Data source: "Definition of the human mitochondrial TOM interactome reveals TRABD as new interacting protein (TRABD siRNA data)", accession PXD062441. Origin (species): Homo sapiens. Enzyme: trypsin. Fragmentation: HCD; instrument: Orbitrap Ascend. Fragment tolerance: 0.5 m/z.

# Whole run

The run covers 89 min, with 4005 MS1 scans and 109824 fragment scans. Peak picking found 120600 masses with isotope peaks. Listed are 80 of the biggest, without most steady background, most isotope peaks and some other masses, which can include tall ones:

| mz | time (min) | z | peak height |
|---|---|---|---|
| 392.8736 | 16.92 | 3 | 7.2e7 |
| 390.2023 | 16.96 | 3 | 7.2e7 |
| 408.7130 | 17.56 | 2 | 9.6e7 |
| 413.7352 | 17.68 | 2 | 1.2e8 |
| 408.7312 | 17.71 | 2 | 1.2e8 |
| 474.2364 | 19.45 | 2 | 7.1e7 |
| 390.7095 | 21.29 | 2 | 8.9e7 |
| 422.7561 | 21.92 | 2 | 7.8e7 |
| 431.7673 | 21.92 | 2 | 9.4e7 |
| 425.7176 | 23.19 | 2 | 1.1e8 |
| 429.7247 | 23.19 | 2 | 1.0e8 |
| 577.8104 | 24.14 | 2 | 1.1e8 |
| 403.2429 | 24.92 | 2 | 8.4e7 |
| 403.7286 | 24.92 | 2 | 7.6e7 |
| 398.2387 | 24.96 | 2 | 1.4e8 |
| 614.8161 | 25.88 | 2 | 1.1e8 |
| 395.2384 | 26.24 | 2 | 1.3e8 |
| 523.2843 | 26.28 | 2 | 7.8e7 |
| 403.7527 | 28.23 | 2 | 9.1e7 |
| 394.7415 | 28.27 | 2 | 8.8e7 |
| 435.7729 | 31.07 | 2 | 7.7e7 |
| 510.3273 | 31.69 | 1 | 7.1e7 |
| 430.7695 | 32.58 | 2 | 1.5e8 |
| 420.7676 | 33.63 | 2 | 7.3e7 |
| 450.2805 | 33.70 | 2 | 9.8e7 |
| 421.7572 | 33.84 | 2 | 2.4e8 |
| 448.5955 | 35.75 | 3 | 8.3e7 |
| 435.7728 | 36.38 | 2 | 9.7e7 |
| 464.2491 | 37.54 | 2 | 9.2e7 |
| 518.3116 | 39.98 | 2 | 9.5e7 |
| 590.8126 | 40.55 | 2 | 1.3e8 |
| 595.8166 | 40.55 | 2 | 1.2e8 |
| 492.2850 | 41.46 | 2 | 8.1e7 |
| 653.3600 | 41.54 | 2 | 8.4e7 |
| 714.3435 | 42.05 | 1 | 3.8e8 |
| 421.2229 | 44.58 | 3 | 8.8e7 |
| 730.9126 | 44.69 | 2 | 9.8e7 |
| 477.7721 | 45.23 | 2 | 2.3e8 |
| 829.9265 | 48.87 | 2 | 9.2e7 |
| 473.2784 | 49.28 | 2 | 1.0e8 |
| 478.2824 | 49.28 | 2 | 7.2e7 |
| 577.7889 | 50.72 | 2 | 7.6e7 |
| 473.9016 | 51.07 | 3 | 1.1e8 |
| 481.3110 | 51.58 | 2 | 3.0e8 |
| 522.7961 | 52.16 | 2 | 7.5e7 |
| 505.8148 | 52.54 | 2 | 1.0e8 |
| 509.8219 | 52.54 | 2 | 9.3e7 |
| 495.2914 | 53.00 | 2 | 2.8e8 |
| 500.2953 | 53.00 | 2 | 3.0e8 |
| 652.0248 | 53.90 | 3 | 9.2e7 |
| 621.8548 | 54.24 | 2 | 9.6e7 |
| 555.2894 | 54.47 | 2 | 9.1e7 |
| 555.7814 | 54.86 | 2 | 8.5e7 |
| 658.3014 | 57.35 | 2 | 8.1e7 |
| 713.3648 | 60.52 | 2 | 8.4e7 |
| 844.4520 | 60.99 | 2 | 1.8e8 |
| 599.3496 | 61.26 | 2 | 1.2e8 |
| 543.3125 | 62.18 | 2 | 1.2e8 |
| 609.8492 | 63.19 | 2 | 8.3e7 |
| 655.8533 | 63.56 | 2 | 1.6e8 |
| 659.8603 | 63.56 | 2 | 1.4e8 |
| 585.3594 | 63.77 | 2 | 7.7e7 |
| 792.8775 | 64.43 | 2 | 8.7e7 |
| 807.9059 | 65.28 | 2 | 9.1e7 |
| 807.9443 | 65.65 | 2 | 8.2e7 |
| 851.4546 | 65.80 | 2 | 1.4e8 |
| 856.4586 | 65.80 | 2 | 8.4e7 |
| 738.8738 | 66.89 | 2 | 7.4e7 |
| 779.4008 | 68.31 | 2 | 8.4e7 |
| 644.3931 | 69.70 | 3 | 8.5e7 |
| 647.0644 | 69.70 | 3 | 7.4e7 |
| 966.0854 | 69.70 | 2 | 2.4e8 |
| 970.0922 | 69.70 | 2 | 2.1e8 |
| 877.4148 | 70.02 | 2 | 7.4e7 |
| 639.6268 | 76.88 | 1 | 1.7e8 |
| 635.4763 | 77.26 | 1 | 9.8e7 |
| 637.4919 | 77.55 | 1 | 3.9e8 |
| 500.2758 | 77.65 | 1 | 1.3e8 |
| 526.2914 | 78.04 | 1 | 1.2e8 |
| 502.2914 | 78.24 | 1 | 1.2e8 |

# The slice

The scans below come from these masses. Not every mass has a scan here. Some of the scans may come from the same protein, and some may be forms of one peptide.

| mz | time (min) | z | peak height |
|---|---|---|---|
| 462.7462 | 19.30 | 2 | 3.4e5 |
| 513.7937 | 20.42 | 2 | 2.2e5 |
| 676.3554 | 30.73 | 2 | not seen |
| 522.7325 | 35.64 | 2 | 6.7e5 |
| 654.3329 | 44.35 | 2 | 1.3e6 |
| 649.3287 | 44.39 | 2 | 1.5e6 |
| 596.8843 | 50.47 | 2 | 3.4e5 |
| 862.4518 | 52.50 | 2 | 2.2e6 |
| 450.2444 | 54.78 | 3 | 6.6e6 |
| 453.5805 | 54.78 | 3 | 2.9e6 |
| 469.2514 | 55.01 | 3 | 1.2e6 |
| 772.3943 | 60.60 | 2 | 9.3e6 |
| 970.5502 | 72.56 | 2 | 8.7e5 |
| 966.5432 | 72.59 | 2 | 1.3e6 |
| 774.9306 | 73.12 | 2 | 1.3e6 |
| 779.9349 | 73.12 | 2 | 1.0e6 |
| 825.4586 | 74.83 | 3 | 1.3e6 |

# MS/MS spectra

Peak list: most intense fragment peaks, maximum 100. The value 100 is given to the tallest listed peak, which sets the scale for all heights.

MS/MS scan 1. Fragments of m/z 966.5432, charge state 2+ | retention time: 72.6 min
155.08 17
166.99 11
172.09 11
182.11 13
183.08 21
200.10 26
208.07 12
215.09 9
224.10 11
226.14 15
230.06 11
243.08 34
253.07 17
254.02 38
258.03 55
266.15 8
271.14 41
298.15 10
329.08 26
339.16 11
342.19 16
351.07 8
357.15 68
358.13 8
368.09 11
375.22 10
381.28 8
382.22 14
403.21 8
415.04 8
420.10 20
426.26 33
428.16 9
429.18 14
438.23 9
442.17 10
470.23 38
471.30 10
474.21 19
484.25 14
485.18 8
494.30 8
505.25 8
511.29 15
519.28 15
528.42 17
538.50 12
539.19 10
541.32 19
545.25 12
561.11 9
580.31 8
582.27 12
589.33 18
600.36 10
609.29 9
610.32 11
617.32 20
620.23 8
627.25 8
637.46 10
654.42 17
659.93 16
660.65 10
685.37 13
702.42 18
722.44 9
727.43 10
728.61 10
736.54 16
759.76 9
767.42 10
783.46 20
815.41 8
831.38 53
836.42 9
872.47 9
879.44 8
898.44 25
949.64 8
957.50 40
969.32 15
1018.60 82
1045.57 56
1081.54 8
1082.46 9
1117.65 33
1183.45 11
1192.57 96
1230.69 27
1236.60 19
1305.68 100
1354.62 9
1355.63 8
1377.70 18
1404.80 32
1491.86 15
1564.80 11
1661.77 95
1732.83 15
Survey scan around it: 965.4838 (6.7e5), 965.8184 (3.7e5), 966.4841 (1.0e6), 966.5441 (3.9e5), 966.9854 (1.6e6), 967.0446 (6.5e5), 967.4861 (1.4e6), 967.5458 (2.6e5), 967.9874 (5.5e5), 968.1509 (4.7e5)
Assignments:
474.21,y4
637.46,y5
736.54,y6
1018.60,y9
1117.65,y10
1230.69,y11
1377.70,y12
1491.86,y13
243.08,b2
342.19,b3
702.42,b6
815.41,b7
685.37,b6-NH3
215.09,a2
957.50,prec-H2O^2
Best hit: IEVVNFLVPNAVYDIVK, 0.90
Protein: Erlin-2 (ERLIN2, O94905)

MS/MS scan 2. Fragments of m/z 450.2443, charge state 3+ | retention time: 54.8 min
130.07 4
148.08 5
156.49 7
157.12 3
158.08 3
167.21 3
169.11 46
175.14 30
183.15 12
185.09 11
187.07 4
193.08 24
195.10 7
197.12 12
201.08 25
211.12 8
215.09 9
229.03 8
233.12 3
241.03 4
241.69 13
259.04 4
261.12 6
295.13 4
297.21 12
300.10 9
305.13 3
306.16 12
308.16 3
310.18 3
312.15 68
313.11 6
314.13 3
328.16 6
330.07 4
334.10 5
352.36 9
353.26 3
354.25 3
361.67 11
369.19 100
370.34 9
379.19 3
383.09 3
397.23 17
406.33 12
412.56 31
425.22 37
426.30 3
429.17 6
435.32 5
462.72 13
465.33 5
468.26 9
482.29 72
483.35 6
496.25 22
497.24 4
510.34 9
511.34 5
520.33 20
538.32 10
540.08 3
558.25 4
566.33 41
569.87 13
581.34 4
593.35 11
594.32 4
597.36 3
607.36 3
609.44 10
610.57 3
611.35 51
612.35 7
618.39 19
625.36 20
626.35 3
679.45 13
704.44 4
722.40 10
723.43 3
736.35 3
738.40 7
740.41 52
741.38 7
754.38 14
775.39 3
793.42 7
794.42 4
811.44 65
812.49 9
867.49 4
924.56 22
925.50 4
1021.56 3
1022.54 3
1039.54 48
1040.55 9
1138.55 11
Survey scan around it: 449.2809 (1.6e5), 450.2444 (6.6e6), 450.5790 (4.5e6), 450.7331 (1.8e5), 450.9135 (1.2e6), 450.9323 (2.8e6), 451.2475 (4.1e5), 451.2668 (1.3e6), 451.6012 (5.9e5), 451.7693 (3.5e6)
Assignments:
175.14,y1
312.15,y2
369.19,y3
185.09,y3^2
482.29,y4
611.35,y5
306.16,y5^2
740.41,y6
811.44,y7
406.33,y7^2
924.56,y8
462.72,y8^2
1039.54,y9
1138.55,y10
569.87,y10^2
618.39,y11^2
412.56,y11^3
211.12,b2
310.18,b3
425.22,b4
538.32,b5
738.40,b7
867.49,b8
295.13,y2-NH3
593.35,y5-H2O
722.40,y6-H2O
793.42,y7-H2O
1021.56,y9-H2O
1022.54,y9-NH3
193.08,b2-H2O
183.15,a2
241.69,y4^2 or y6-H2O^3
397.23,a4 or y7-H2O^2
510.34,a5 or b10-H2O^2
520.33,y9^2 or b5-H2O
609.44,b6 or y11-H2O^2
370.34,y3 iso1
426.30,b4 iso1
483.35,y4 iso1
612.35,y5 iso1
723.43,y6-H2O iso1
741.38,y6 iso1
812.49,y7 iso1
925.50,y8 iso1
1040.55,y9 iso1
Best hit: LPVDLAEELGHR, 0.99
Protein: Cyclin-dependent kinase inhibitor 2A (CDKN2A, P42771)

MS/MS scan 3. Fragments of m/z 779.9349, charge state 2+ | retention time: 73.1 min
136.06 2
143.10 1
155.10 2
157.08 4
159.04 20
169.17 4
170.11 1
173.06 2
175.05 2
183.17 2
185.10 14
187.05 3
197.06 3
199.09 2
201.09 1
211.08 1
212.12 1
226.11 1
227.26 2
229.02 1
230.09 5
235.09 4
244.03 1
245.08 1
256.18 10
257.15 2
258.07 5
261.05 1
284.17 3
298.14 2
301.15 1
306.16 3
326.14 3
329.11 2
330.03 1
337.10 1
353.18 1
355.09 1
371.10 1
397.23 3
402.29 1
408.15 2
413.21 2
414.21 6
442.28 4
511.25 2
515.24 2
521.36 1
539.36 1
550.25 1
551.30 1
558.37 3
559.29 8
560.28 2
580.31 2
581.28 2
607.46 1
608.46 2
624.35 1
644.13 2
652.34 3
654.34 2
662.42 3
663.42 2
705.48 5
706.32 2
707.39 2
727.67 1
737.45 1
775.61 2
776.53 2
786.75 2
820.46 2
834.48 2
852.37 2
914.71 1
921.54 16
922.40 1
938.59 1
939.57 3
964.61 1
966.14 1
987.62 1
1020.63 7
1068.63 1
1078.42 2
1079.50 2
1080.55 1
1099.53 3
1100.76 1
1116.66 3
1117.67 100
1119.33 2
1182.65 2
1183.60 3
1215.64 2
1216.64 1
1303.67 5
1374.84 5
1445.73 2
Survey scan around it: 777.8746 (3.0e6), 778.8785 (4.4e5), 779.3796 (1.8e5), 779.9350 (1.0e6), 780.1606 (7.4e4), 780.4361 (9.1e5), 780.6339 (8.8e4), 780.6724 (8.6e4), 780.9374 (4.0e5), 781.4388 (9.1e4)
Assignments:
298.14,y2
558.37,y4
705.48,y5
834.48,y6
921.54,y7
1020.63,y8
1117.67,y9
559.29,y9^2
1303.67,y10
652.34,y10^2
256.18,b3
442.28,b4
157.08,a2
414.21,a4
185.10,y1 or b2
159.04,immonium W
706.32,y5 iso1
922.40,y7 iso1
Best hit: IAAWPVSEFFLIR[Label:13C(6)15N(4)], 0.99
Protein: Dolichyldiphosphatase 1 (DOLPP1, Q86YN1)

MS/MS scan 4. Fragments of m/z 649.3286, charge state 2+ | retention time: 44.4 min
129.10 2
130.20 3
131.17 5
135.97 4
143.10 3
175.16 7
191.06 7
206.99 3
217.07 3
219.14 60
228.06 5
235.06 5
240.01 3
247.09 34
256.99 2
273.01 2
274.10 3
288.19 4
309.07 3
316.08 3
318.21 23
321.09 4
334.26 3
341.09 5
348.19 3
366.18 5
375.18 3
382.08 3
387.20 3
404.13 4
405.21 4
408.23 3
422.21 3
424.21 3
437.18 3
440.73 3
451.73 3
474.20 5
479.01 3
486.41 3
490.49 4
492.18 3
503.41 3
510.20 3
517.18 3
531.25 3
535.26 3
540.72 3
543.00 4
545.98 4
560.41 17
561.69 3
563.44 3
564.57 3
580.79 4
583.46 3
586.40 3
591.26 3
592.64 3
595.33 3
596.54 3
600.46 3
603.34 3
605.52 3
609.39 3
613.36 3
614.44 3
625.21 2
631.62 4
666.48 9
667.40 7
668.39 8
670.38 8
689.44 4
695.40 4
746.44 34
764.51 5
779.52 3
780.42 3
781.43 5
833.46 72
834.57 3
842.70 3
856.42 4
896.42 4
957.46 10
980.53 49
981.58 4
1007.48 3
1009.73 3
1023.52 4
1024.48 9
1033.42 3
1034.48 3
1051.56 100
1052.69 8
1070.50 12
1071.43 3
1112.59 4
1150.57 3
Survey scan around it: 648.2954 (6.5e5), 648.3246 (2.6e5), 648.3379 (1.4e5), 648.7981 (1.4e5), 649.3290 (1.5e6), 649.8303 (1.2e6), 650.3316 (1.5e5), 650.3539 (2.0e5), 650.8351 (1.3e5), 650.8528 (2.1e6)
Assignments:
175.16,y1
288.19,y2
375.18,y3
503.41,y4
560.41,y5
689.44,y6
746.44,y7
833.46,y8
980.53,y9
1051.56,y10
1150.57,y11
247.09,b2
318.21,b3
609.39,b6
1034.48,y10-NH3
219.14,a2
834.57,y8 iso1
981.58,y9 iso1
1052.69,y10 iso1
Best hit: FVAFSGEGQSLR, 0.99
Protein: Ubiquitin recognition factor in ER-associated degradation protein 1 (UFD1, Q92890)

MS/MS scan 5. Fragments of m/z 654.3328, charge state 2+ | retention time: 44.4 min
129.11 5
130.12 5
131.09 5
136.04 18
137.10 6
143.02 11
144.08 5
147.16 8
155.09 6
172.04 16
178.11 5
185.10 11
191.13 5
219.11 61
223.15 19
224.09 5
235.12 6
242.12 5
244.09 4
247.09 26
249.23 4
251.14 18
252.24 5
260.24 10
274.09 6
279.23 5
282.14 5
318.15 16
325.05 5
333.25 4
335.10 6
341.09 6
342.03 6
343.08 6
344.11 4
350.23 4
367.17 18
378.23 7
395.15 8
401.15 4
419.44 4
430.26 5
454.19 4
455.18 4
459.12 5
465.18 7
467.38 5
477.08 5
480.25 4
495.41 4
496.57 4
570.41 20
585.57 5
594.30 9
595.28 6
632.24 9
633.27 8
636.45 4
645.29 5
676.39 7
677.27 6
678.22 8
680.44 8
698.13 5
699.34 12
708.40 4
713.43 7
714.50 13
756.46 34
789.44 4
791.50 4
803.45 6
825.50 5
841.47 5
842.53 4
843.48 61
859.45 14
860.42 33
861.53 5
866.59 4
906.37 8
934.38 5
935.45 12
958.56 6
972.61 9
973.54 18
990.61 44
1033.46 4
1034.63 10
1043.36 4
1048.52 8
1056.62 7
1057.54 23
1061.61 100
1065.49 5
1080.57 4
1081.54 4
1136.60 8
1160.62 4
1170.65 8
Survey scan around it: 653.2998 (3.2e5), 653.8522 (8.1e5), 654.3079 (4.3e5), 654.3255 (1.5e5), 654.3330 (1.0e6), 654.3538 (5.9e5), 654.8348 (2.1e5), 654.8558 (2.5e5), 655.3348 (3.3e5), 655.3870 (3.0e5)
Against scan 4, this peptide measures about 10.01 Da heavier. The peaks in common include scan 4's b2 and b3. Moved by the same mass: that scan's y1 to 185.10, y5 to 570.41, y6 to 699.34, y7 to 756.46, y8 to 843.48.
Assignments:
185.10,y1
570.41,y5
699.34,y6
756.46,y7
843.48,y8
990.61,y9
1061.61,y10
1160.62,y11
247.09,b2
318.15,b3
465.18,b4
367.17,y3-H2O
495.41,y4-H2O
825.50,y8-H2O
972.61,y9-H2O
973.54,y9-NH3
906.37,b9-NH3
219.11,a2
Best hit: FVAFSGEGQSLR[Label:13C(6)15N(4)], 0.99
Protein: Ubiquitin recognition factor in ER-associated degradation protein 1 (UFD1, Q92890)

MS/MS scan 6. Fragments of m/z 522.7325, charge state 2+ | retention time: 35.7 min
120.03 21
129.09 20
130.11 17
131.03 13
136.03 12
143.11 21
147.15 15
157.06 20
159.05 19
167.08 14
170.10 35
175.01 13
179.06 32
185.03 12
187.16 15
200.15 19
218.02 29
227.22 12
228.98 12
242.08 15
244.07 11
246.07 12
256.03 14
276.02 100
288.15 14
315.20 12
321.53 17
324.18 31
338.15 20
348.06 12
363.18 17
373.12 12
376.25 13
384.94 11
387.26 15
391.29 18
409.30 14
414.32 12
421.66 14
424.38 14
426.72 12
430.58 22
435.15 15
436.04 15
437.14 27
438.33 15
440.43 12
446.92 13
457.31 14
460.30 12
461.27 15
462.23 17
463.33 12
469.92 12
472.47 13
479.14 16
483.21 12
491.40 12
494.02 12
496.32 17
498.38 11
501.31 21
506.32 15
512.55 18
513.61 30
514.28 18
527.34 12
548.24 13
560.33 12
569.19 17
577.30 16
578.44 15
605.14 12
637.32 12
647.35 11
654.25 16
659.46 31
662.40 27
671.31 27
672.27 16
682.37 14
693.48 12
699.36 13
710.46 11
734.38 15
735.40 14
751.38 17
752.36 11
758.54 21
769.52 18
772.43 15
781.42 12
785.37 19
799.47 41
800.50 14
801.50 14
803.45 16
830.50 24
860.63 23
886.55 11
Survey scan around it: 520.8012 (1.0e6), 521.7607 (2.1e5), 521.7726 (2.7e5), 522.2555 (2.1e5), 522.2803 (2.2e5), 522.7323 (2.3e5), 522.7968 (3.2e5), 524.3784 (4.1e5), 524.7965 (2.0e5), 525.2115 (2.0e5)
Assignments:
147.15,y1
373.12,b3
276.02,b2 or y2
751.38,b6-H2O or y6-H2O
513.61,prec-H2O^2
Best hit: DC[Carbamidomethyl]PHMKEK, 0.90
Protein: Engulfment and cell motility protein 1 (ELMO1, Q92556) (or a close relative)

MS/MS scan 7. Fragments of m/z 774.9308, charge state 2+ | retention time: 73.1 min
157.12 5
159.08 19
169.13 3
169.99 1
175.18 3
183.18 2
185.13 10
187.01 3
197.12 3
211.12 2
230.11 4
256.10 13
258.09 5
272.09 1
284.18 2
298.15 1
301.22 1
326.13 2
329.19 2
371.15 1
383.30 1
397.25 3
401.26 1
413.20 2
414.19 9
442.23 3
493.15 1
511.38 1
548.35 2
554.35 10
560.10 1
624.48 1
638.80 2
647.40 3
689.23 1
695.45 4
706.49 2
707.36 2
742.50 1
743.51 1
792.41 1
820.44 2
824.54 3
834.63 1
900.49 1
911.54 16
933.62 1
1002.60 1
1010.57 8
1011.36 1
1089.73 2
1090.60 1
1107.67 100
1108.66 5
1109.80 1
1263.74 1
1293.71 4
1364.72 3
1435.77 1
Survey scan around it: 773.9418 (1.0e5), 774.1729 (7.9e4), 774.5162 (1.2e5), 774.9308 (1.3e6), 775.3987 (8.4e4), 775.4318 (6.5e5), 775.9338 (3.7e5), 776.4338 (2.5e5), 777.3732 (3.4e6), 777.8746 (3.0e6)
Compared with scan 3, the neutral mass is about 10.01 Da lighter. Recurring here: that scan's b3 and b4. Moved by the same mass: that scan's y4 to 548.35, y5 to 695.45, y6 to 824.54, y7 to 911.54, y8 to 1010.57.
Assignments:
175.18,y1
401.26,y3
548.35,y4
695.45,y5
824.54,y6
911.54,y7
1010.57,y8
1107.67,y9
554.35,y9^2
1293.71,y10
647.40,y10^2
1364.72,y11
185.13,b2
256.10,b3
442.23,b4
414.19,a4
159.08,immonium W
1108.66,y9 iso1
Best hit: IAAWPVSEFFLIR, 0.99
Protein: Dolichyldiphosphatase 1 (DOLPP1, Q86YN1)

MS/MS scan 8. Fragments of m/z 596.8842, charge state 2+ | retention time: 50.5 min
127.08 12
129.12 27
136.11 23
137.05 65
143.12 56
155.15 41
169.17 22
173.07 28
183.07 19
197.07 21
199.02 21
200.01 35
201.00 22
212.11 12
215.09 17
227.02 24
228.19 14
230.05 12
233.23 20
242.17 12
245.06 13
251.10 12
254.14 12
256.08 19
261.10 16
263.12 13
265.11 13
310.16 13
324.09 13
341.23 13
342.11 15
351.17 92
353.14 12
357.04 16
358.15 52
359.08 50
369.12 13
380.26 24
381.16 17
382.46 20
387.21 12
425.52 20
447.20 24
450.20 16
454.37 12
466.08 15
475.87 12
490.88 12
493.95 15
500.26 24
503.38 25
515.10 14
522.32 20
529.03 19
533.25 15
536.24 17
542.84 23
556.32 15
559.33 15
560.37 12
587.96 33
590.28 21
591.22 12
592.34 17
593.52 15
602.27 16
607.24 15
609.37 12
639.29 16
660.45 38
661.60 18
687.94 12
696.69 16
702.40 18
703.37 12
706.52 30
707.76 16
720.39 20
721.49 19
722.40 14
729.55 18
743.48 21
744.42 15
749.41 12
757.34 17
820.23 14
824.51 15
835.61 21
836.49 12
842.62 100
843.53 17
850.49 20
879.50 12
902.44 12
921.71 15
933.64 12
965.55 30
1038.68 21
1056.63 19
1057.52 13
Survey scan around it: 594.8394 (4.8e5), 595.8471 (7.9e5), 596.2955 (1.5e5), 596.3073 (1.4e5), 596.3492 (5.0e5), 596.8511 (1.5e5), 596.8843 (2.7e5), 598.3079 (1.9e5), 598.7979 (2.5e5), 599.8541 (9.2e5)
Assignments:
155.15,y1
254.14,y2
351.17,y3
450.20,y4
660.45,y6
902.44,y8
1056.63,y10
533.25,b5
743.48,b7
842.62,b8
1038.68,b10
137.05,y1-H2O
824.51,b8-H2O
263.12,a3
587.96,prec-H2O^2
661.60,y6 iso1
843.53,b8 iso1
1057.52,y10 iso1
Best hit: K[Label:13C(6)15N(2)]GPELPLVPVK[Label:13C(6)15N(2)], 0.99
Protein: U5 small nuclear ribonucleoprotein 40 kDa protein (SNRNP40, Q96DI7)

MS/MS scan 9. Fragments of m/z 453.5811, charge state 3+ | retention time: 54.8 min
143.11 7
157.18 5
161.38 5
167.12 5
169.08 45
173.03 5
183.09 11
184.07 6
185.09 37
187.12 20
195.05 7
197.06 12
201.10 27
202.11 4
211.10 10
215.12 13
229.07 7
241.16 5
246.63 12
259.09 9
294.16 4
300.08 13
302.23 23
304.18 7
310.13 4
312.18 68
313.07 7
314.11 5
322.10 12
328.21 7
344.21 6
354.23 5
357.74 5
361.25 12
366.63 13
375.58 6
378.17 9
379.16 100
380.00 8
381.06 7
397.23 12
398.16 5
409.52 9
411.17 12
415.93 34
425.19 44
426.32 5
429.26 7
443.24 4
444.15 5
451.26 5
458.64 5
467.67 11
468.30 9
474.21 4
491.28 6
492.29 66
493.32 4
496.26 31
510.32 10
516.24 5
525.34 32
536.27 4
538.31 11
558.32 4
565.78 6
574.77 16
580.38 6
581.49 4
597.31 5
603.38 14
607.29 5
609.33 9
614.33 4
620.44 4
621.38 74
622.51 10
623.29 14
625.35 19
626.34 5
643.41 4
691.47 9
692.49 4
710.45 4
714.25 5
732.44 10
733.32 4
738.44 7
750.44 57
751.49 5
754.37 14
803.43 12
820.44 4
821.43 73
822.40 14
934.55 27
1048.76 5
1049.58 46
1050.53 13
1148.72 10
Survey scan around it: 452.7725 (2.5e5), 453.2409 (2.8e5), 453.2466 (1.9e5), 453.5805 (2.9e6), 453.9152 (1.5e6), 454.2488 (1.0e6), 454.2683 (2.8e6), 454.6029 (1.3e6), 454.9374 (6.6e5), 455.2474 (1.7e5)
Relative to scan 2, this peptide measures about 10.01 Da heavier. Recurring here: that scan's b2, b3, b5 and b7. Shifted by that mass: that scan's y1 to 185.09, y2 to 322.10, y3 to 379.16, y4 to 492.29, y5 to 621.38.
Assignments:
185.09,y1
322.10,y2
379.16,y3
492.29,y4
246.63,y4^2
621.38,y5
750.44,y6
821.43,y7
411.17,y7^2
934.55,y8
467.67,y8^2
312.18,y8^3
1049.58,y9
525.34,y9^2
1148.72,y10
574.77,y10^2
623.29,y11^2
415.93,y11^3
211.10,b2
310.13,b3
538.31,b5
609.33,b6
738.44,b7
167.12,y1-H2O
304.18,y2-H2O
603.38,y5-H2O
803.43,y7-H2O
183.09,a2
397.23,a4
425.19,b4 or b8-H2O^2
510.32,a5 or b10-H2O^2
380.00,y3 iso1
493.32,y4 iso1
622.51,y5 iso1
751.49,y6 iso1
822.40,y7 iso1
1050.53,y9 iso1
Best hit: LPVDLAEELGHR[Label:13C(6)15N(4)], 0.99
Protein: Cyclin-dependent kinase inhibitor 2A (CDKN2A, P42771)

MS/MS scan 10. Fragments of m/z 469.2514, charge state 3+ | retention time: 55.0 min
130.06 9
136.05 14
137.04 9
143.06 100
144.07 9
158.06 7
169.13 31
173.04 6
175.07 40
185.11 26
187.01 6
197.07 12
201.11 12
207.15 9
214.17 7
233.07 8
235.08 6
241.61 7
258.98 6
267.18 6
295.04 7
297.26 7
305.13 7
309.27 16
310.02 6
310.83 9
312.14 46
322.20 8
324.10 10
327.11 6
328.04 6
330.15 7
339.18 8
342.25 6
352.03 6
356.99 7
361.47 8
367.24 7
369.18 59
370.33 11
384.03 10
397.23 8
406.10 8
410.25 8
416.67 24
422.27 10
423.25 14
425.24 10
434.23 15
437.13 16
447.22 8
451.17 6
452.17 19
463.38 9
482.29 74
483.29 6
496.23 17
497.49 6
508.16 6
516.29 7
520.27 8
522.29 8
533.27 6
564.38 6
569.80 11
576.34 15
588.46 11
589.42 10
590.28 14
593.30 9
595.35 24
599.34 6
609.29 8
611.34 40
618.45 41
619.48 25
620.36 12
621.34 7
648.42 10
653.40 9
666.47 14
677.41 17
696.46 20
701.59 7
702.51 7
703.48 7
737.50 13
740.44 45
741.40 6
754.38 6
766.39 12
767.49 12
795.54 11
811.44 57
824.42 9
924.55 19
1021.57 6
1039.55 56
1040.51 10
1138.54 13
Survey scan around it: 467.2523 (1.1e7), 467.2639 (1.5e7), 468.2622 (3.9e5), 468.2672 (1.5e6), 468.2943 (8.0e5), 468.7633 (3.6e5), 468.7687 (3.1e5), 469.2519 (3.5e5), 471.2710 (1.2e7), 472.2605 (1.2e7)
Relative to scan 2, the neutral mass is about 57.02 Da heavier. Recurring here: that scan's y3^2, y5, y6, y7, y9, y10, y10^2 and y11^2. Shifted by that mass: scan 2's b3 to 367.24, b5 to 595.35, b7 to 795.54.
Assignments:
175.07,y1
312.14,y2
369.18,y3
185.11,y3^2
611.34,y5
740.44,y6
811.44,y7
1039.55,y9
520.27,y9^2
1138.54,y10
569.80,y10^2
618.45,y11^2
367.24,b3
595.35,b5
666.47,b6
795.54,b7
593.30,y5-H2O
397.23,y7-H2O^2
1021.57,y9-H2O
648.42,b6-H2O
143.06,a1
339.18,a3
482.29,y4 or b4
924.55,y8 or b8
370.33,y3 iso1
741.40,y6 iso1
1040.51,y9 iso1
Best hit: [Carbamidomethyl]-LPVDLAEELGHR, 0.90
Protein: Cyclin-dependent kinase inhibitor 2A (CDKN2A, P42771)

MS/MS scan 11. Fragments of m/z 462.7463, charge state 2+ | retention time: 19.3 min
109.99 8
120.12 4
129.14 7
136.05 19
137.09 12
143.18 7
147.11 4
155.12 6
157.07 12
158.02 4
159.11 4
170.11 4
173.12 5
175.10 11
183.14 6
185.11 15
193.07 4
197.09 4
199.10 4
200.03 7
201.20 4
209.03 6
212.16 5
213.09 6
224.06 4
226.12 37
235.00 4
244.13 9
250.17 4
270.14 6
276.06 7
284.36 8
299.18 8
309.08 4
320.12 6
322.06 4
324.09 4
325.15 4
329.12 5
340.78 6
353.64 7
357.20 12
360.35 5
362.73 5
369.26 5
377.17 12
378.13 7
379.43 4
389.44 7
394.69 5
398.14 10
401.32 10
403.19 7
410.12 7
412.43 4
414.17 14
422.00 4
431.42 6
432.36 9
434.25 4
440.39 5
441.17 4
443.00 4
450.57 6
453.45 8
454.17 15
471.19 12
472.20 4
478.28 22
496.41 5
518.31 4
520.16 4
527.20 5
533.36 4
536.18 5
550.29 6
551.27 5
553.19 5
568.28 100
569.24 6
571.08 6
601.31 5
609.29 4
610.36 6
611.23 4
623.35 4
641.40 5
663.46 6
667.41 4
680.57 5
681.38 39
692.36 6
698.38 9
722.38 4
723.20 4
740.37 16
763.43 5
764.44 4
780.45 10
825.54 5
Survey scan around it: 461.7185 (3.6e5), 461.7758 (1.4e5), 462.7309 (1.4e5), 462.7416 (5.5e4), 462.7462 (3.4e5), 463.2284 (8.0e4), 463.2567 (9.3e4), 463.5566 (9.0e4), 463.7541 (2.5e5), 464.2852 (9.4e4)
Assignments:
155.12,y1
270.14,y2
471.19,y4
568.28,y5
681.38,y6
780.45,y7
244.13,b3
763.43,y7-NH3
226.12,b3-H2O
357.20,y3 or b4
472.20,y4 iso1
569.24,y5 iso1
Best hit: GSVLPNSDK[Label:13C(6)15N(2)], 0.99
Protein: Sterol carrier protein 2 (SCP2, P22307)

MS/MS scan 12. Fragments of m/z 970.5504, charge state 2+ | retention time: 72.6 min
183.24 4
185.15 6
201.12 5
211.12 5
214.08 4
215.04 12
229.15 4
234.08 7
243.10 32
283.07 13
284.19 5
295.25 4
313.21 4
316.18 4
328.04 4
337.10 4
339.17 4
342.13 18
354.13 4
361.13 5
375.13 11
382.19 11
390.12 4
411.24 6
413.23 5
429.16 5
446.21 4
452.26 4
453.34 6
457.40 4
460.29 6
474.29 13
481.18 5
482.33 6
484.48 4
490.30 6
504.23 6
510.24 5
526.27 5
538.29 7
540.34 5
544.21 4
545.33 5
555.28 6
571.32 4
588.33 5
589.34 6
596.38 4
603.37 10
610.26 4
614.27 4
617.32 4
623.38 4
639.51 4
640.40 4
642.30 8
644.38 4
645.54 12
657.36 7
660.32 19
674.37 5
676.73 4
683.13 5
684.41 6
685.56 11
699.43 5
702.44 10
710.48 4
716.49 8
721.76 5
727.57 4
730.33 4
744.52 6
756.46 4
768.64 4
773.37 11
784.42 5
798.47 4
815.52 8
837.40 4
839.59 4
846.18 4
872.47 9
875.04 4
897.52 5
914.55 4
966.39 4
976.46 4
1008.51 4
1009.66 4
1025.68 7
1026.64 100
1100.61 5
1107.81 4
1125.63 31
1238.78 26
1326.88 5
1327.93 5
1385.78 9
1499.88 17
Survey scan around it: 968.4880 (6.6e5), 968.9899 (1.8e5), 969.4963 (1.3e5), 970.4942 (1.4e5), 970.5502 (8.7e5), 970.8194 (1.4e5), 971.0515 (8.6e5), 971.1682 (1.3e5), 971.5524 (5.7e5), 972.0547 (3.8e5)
Compared with scan 1, this peptide measures about 8.01 Da heavier. Shared peaks include that scan's b2, b3 and b6. Moved by the same mass: that scan's y4 to 482.33, y5 to 645.54, y6 to 744.52, y9 to 1026.64, y10 to 1125.63.
Assignments:
482.33,y4
645.54,y5
744.52,y6
1026.64,y9
1125.63,y10
1238.78,y11
1385.78,y12
1499.88,y13
243.10,b2
342.13,b3
555.28,b5
702.44,b6
914.55,b8
1008.51,y9-H2O
1009.66,y9-NH3
538.29,b5-NH3
684.41,b6-H2O
897.52,b8-NH3
215.04,a2
413.23,a4
674.37,a6
815.52,y7 or b7
Best hit: IEVVNFLVPNAVYDIVK[Label:13C(6)15N(2)], 0.99
Protein: Erlin-2 (ERLIN2, O94905)

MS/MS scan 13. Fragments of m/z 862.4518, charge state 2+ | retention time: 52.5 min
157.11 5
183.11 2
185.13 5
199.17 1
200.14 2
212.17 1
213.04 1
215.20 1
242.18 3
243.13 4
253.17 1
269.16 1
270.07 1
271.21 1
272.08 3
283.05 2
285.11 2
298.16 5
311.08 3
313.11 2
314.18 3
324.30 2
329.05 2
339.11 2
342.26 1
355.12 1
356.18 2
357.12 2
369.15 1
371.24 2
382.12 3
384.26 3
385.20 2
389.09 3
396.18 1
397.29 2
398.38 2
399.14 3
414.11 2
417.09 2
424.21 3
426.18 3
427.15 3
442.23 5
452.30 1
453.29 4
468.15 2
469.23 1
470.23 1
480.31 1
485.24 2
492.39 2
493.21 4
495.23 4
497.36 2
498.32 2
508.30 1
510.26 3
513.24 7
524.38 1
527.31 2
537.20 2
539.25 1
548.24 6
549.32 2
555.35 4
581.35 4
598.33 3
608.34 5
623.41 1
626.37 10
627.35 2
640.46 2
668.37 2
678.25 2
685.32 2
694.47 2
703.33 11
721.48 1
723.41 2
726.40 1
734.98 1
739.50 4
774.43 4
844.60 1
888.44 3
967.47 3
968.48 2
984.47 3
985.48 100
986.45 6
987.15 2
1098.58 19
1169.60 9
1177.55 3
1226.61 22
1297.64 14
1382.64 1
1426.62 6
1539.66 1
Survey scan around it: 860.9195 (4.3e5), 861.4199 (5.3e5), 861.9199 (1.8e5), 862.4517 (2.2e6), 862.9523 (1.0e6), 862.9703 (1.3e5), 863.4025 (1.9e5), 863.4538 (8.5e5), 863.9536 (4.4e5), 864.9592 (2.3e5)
Assignments:
242.18,y2
703.33,y6
774.43,y7
888.44,y8
985.48,y9
493.21,y9^2
1098.58,y10
1169.60,y11
1226.61,y12
1297.64,y13
1426.62,y14
298.16,b3
427.15,b4
555.35,b6
626.37,b7
739.50,b8
685.32,y6-H2O
967.47,y9-H2O
608.34,b7-H2O
157.11,a2
598.33,a7
627.35,b7 iso1
986.45,y9 iso1
Best hit: ALLEAGALPNAPNSYGR[Label:13C(6)15N(4)], 0.99
Protein: Cyclin-dependent kinase inhibitor 2A (CDKN2A, P42771)

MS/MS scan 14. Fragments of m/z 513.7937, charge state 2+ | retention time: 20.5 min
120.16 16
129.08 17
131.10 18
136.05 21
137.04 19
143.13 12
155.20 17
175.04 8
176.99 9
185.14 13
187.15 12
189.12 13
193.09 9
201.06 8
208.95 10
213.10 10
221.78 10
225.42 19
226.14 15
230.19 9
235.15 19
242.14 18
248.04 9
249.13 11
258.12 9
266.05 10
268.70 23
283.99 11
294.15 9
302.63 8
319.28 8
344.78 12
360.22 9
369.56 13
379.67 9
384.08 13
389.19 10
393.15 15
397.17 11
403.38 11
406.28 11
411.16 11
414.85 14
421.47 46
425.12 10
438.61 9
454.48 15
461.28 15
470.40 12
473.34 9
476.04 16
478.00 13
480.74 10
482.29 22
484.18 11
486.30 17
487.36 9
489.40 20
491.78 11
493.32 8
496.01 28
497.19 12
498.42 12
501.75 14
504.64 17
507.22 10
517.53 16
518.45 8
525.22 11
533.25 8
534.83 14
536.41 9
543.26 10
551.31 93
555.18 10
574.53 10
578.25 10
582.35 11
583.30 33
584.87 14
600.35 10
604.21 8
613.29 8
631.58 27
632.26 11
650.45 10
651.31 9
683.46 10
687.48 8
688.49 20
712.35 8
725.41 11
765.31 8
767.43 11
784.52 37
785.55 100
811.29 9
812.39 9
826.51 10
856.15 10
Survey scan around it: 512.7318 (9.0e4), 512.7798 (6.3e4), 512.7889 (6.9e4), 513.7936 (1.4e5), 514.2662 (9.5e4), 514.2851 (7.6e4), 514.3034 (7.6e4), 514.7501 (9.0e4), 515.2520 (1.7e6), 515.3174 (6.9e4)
Assignments:
155.20,y1
397.17,y3
454.48,y4
551.31,y5
688.49,y6
785.55,y7
242.14,b2
Best hit: LQPHPGLEK[Label:13C(6)15N(2)], 0.99
Protein: Malectin (MLEC, Q14165)

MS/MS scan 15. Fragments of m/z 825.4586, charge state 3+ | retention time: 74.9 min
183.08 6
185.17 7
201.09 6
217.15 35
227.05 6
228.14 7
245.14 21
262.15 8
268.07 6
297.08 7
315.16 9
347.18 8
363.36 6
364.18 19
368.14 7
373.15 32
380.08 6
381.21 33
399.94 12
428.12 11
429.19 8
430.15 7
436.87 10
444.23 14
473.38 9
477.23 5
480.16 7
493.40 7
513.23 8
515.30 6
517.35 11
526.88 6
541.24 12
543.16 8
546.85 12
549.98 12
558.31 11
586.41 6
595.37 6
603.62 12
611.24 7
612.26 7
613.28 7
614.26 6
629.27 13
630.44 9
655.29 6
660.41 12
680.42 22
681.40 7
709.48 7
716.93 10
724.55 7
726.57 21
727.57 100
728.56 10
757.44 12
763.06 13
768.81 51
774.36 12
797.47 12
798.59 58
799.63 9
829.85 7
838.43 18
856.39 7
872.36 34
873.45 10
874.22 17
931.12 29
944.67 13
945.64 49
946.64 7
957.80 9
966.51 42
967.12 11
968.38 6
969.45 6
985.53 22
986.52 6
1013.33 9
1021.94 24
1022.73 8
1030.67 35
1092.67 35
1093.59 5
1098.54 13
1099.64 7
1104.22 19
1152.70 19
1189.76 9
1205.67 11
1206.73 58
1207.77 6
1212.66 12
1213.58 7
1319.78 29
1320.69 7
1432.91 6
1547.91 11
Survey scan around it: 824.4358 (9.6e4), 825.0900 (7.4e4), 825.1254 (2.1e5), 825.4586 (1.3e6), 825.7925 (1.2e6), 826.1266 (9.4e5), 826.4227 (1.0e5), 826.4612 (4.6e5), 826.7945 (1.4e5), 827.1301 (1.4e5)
Assignments:
185.17,y1
381.21,y3
517.35,y4
630.44,y5
727.57,y6
798.59,y7
399.94,y7^2
945.64,y8
473.38,y8^2
1092.67,y9
546.85,y9^2
1206.73,y10
1319.78,y11
660.41,y11^2
1432.91,y12
716.93,y12^2
1547.91,y13
774.36,y13^2
838.43,y14^2
874.22,y15^2
931.12,y16^2
966.51,y17^2
1030.67,y18^2
1104.22,y19^2
1152.70,y20^2
768.81,y20^3
268.07,b3
543.16,b5
709.48,y6-H2O
1189.76,y10-NH3
957.80,y17-H2O^2
515.30,a5
364.18,y3-NH3 or y6^2
728.56,y6 iso1
799.63,y7 iso1
946.64,y8 iso1
1093.59,y9 iso1
1207.77,y10 iso1
1320.69,y11 iso1
Best hit: GLPFQANAQDIINFFAPLK[Label:13C(6)15N(2)]PVR[Label:13C(6)15N(4)], 0.99
Protein: G-rich sequence factor 1 (GRSF1, Q12849)

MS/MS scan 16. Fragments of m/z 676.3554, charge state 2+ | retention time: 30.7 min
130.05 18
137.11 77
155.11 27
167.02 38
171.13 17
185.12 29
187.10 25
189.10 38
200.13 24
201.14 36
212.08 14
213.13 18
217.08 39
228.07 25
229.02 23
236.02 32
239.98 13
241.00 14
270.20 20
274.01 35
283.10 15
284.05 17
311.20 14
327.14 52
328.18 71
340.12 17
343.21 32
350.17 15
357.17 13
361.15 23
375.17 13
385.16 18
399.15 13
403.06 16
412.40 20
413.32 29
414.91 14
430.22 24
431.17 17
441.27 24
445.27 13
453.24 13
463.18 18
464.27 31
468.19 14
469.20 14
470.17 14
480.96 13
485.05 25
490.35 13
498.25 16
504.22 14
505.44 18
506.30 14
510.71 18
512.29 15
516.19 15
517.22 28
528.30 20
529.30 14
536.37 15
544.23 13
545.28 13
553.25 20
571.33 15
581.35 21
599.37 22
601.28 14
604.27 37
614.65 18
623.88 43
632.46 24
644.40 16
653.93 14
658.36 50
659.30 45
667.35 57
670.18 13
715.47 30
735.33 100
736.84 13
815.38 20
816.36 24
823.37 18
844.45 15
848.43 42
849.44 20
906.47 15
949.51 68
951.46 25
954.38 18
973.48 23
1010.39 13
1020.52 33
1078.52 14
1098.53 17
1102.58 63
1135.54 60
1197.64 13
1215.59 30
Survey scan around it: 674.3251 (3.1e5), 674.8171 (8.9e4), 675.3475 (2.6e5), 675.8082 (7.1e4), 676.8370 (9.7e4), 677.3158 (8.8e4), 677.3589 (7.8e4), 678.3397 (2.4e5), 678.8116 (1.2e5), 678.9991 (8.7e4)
Assignments:
155.11,y1
658.36,y5
715.47,y6
844.45,y7
973.48,y8
1102.58,y9
1215.59,y10
823.37,b7
951.46,b8
1098.53,b9
1197.64,b10
137.11,y1-H2O
512.29,y4-NH3
361.15,b3-H2O
490.35,b4-H2O
667.35,prec-H2O^2
Best hit: K[Label:13C(6)15N(2)]LEEEGEQFVK[Label:13C(6)15N(2)], 0.99
Protein: Sterol carrier protein 2 (SCP2, P22307)

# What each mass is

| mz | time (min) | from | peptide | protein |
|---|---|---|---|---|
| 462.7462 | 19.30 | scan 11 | GSVLPNSDK[Label:13C(6)15N(2)] | SCP2 |
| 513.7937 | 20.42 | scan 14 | LQPHPGLEK[Label:13C(6)15N(2)] | MLEC |
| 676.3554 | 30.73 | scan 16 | K[Label:13C(6)15N(2)]LEEEGEQFVK[Label:13C(6)15N(2)] | SCP2 |
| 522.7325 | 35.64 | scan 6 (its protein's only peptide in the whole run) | DC[Carbamidomethyl]PHMKEK | ELMO1 (or a close relative) (rests on one peptide) |
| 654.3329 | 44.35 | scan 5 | FVAFSGEGQSLR[Label:13C(6)15N(4)] | UFD1 |
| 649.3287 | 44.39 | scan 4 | FVAFSGEGQSLR | UFD1 |
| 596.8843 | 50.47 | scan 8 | K[Label:13C(6)15N(2)]GPELPLVPVK[Label:13C(6)15N(2)] | SNRNP40 |
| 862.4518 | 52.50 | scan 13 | ALLEAGALPNAPNSYGR[Label:13C(6)15N(4)] | CDKN2A |
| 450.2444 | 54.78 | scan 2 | LPVDLAEELGHR | CDKN2A |
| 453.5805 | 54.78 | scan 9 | LPVDLAEELGHR[Label:13C(6)15N(4)] | CDKN2A |
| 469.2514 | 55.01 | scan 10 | [Carbamidomethyl]-LPVDLAEELGHR | CDKN2A |
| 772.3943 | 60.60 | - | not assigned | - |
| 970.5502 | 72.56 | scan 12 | IEVVNFLVPNAVYDIVK[Label:13C(6)15N(2)] | ERLIN2 |
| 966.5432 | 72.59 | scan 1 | IEVVNFLVPNAVYDIVK | ERLIN2 |
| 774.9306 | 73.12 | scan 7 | IAAWPVSEFFLIR | DOLPP1 |
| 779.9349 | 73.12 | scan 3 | IAAWPVSEFFLIR[Label:13C(6)15N(4)] | DOLPP1 |
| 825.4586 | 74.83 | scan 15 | GLPFQANAQDIINFFAPLK[Label:13C(6)15N(2)]PVR[Label:13C(6)15N(4)] | GRSF1 |

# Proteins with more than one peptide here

- Scans 2, 9, 10 and 13: 2 peptides of Cyclin-dependent kinase inhibitor 2A (CDKN2A, P42771). These scans cover residues 30-46 and 113-124 of its 156 residues.
- Scans 11 and 16: 2 peptides of Sterol carrier protein 2 (SCP2, P22307). These scans cover residues 443-453 and 483-491 of its 547 residues.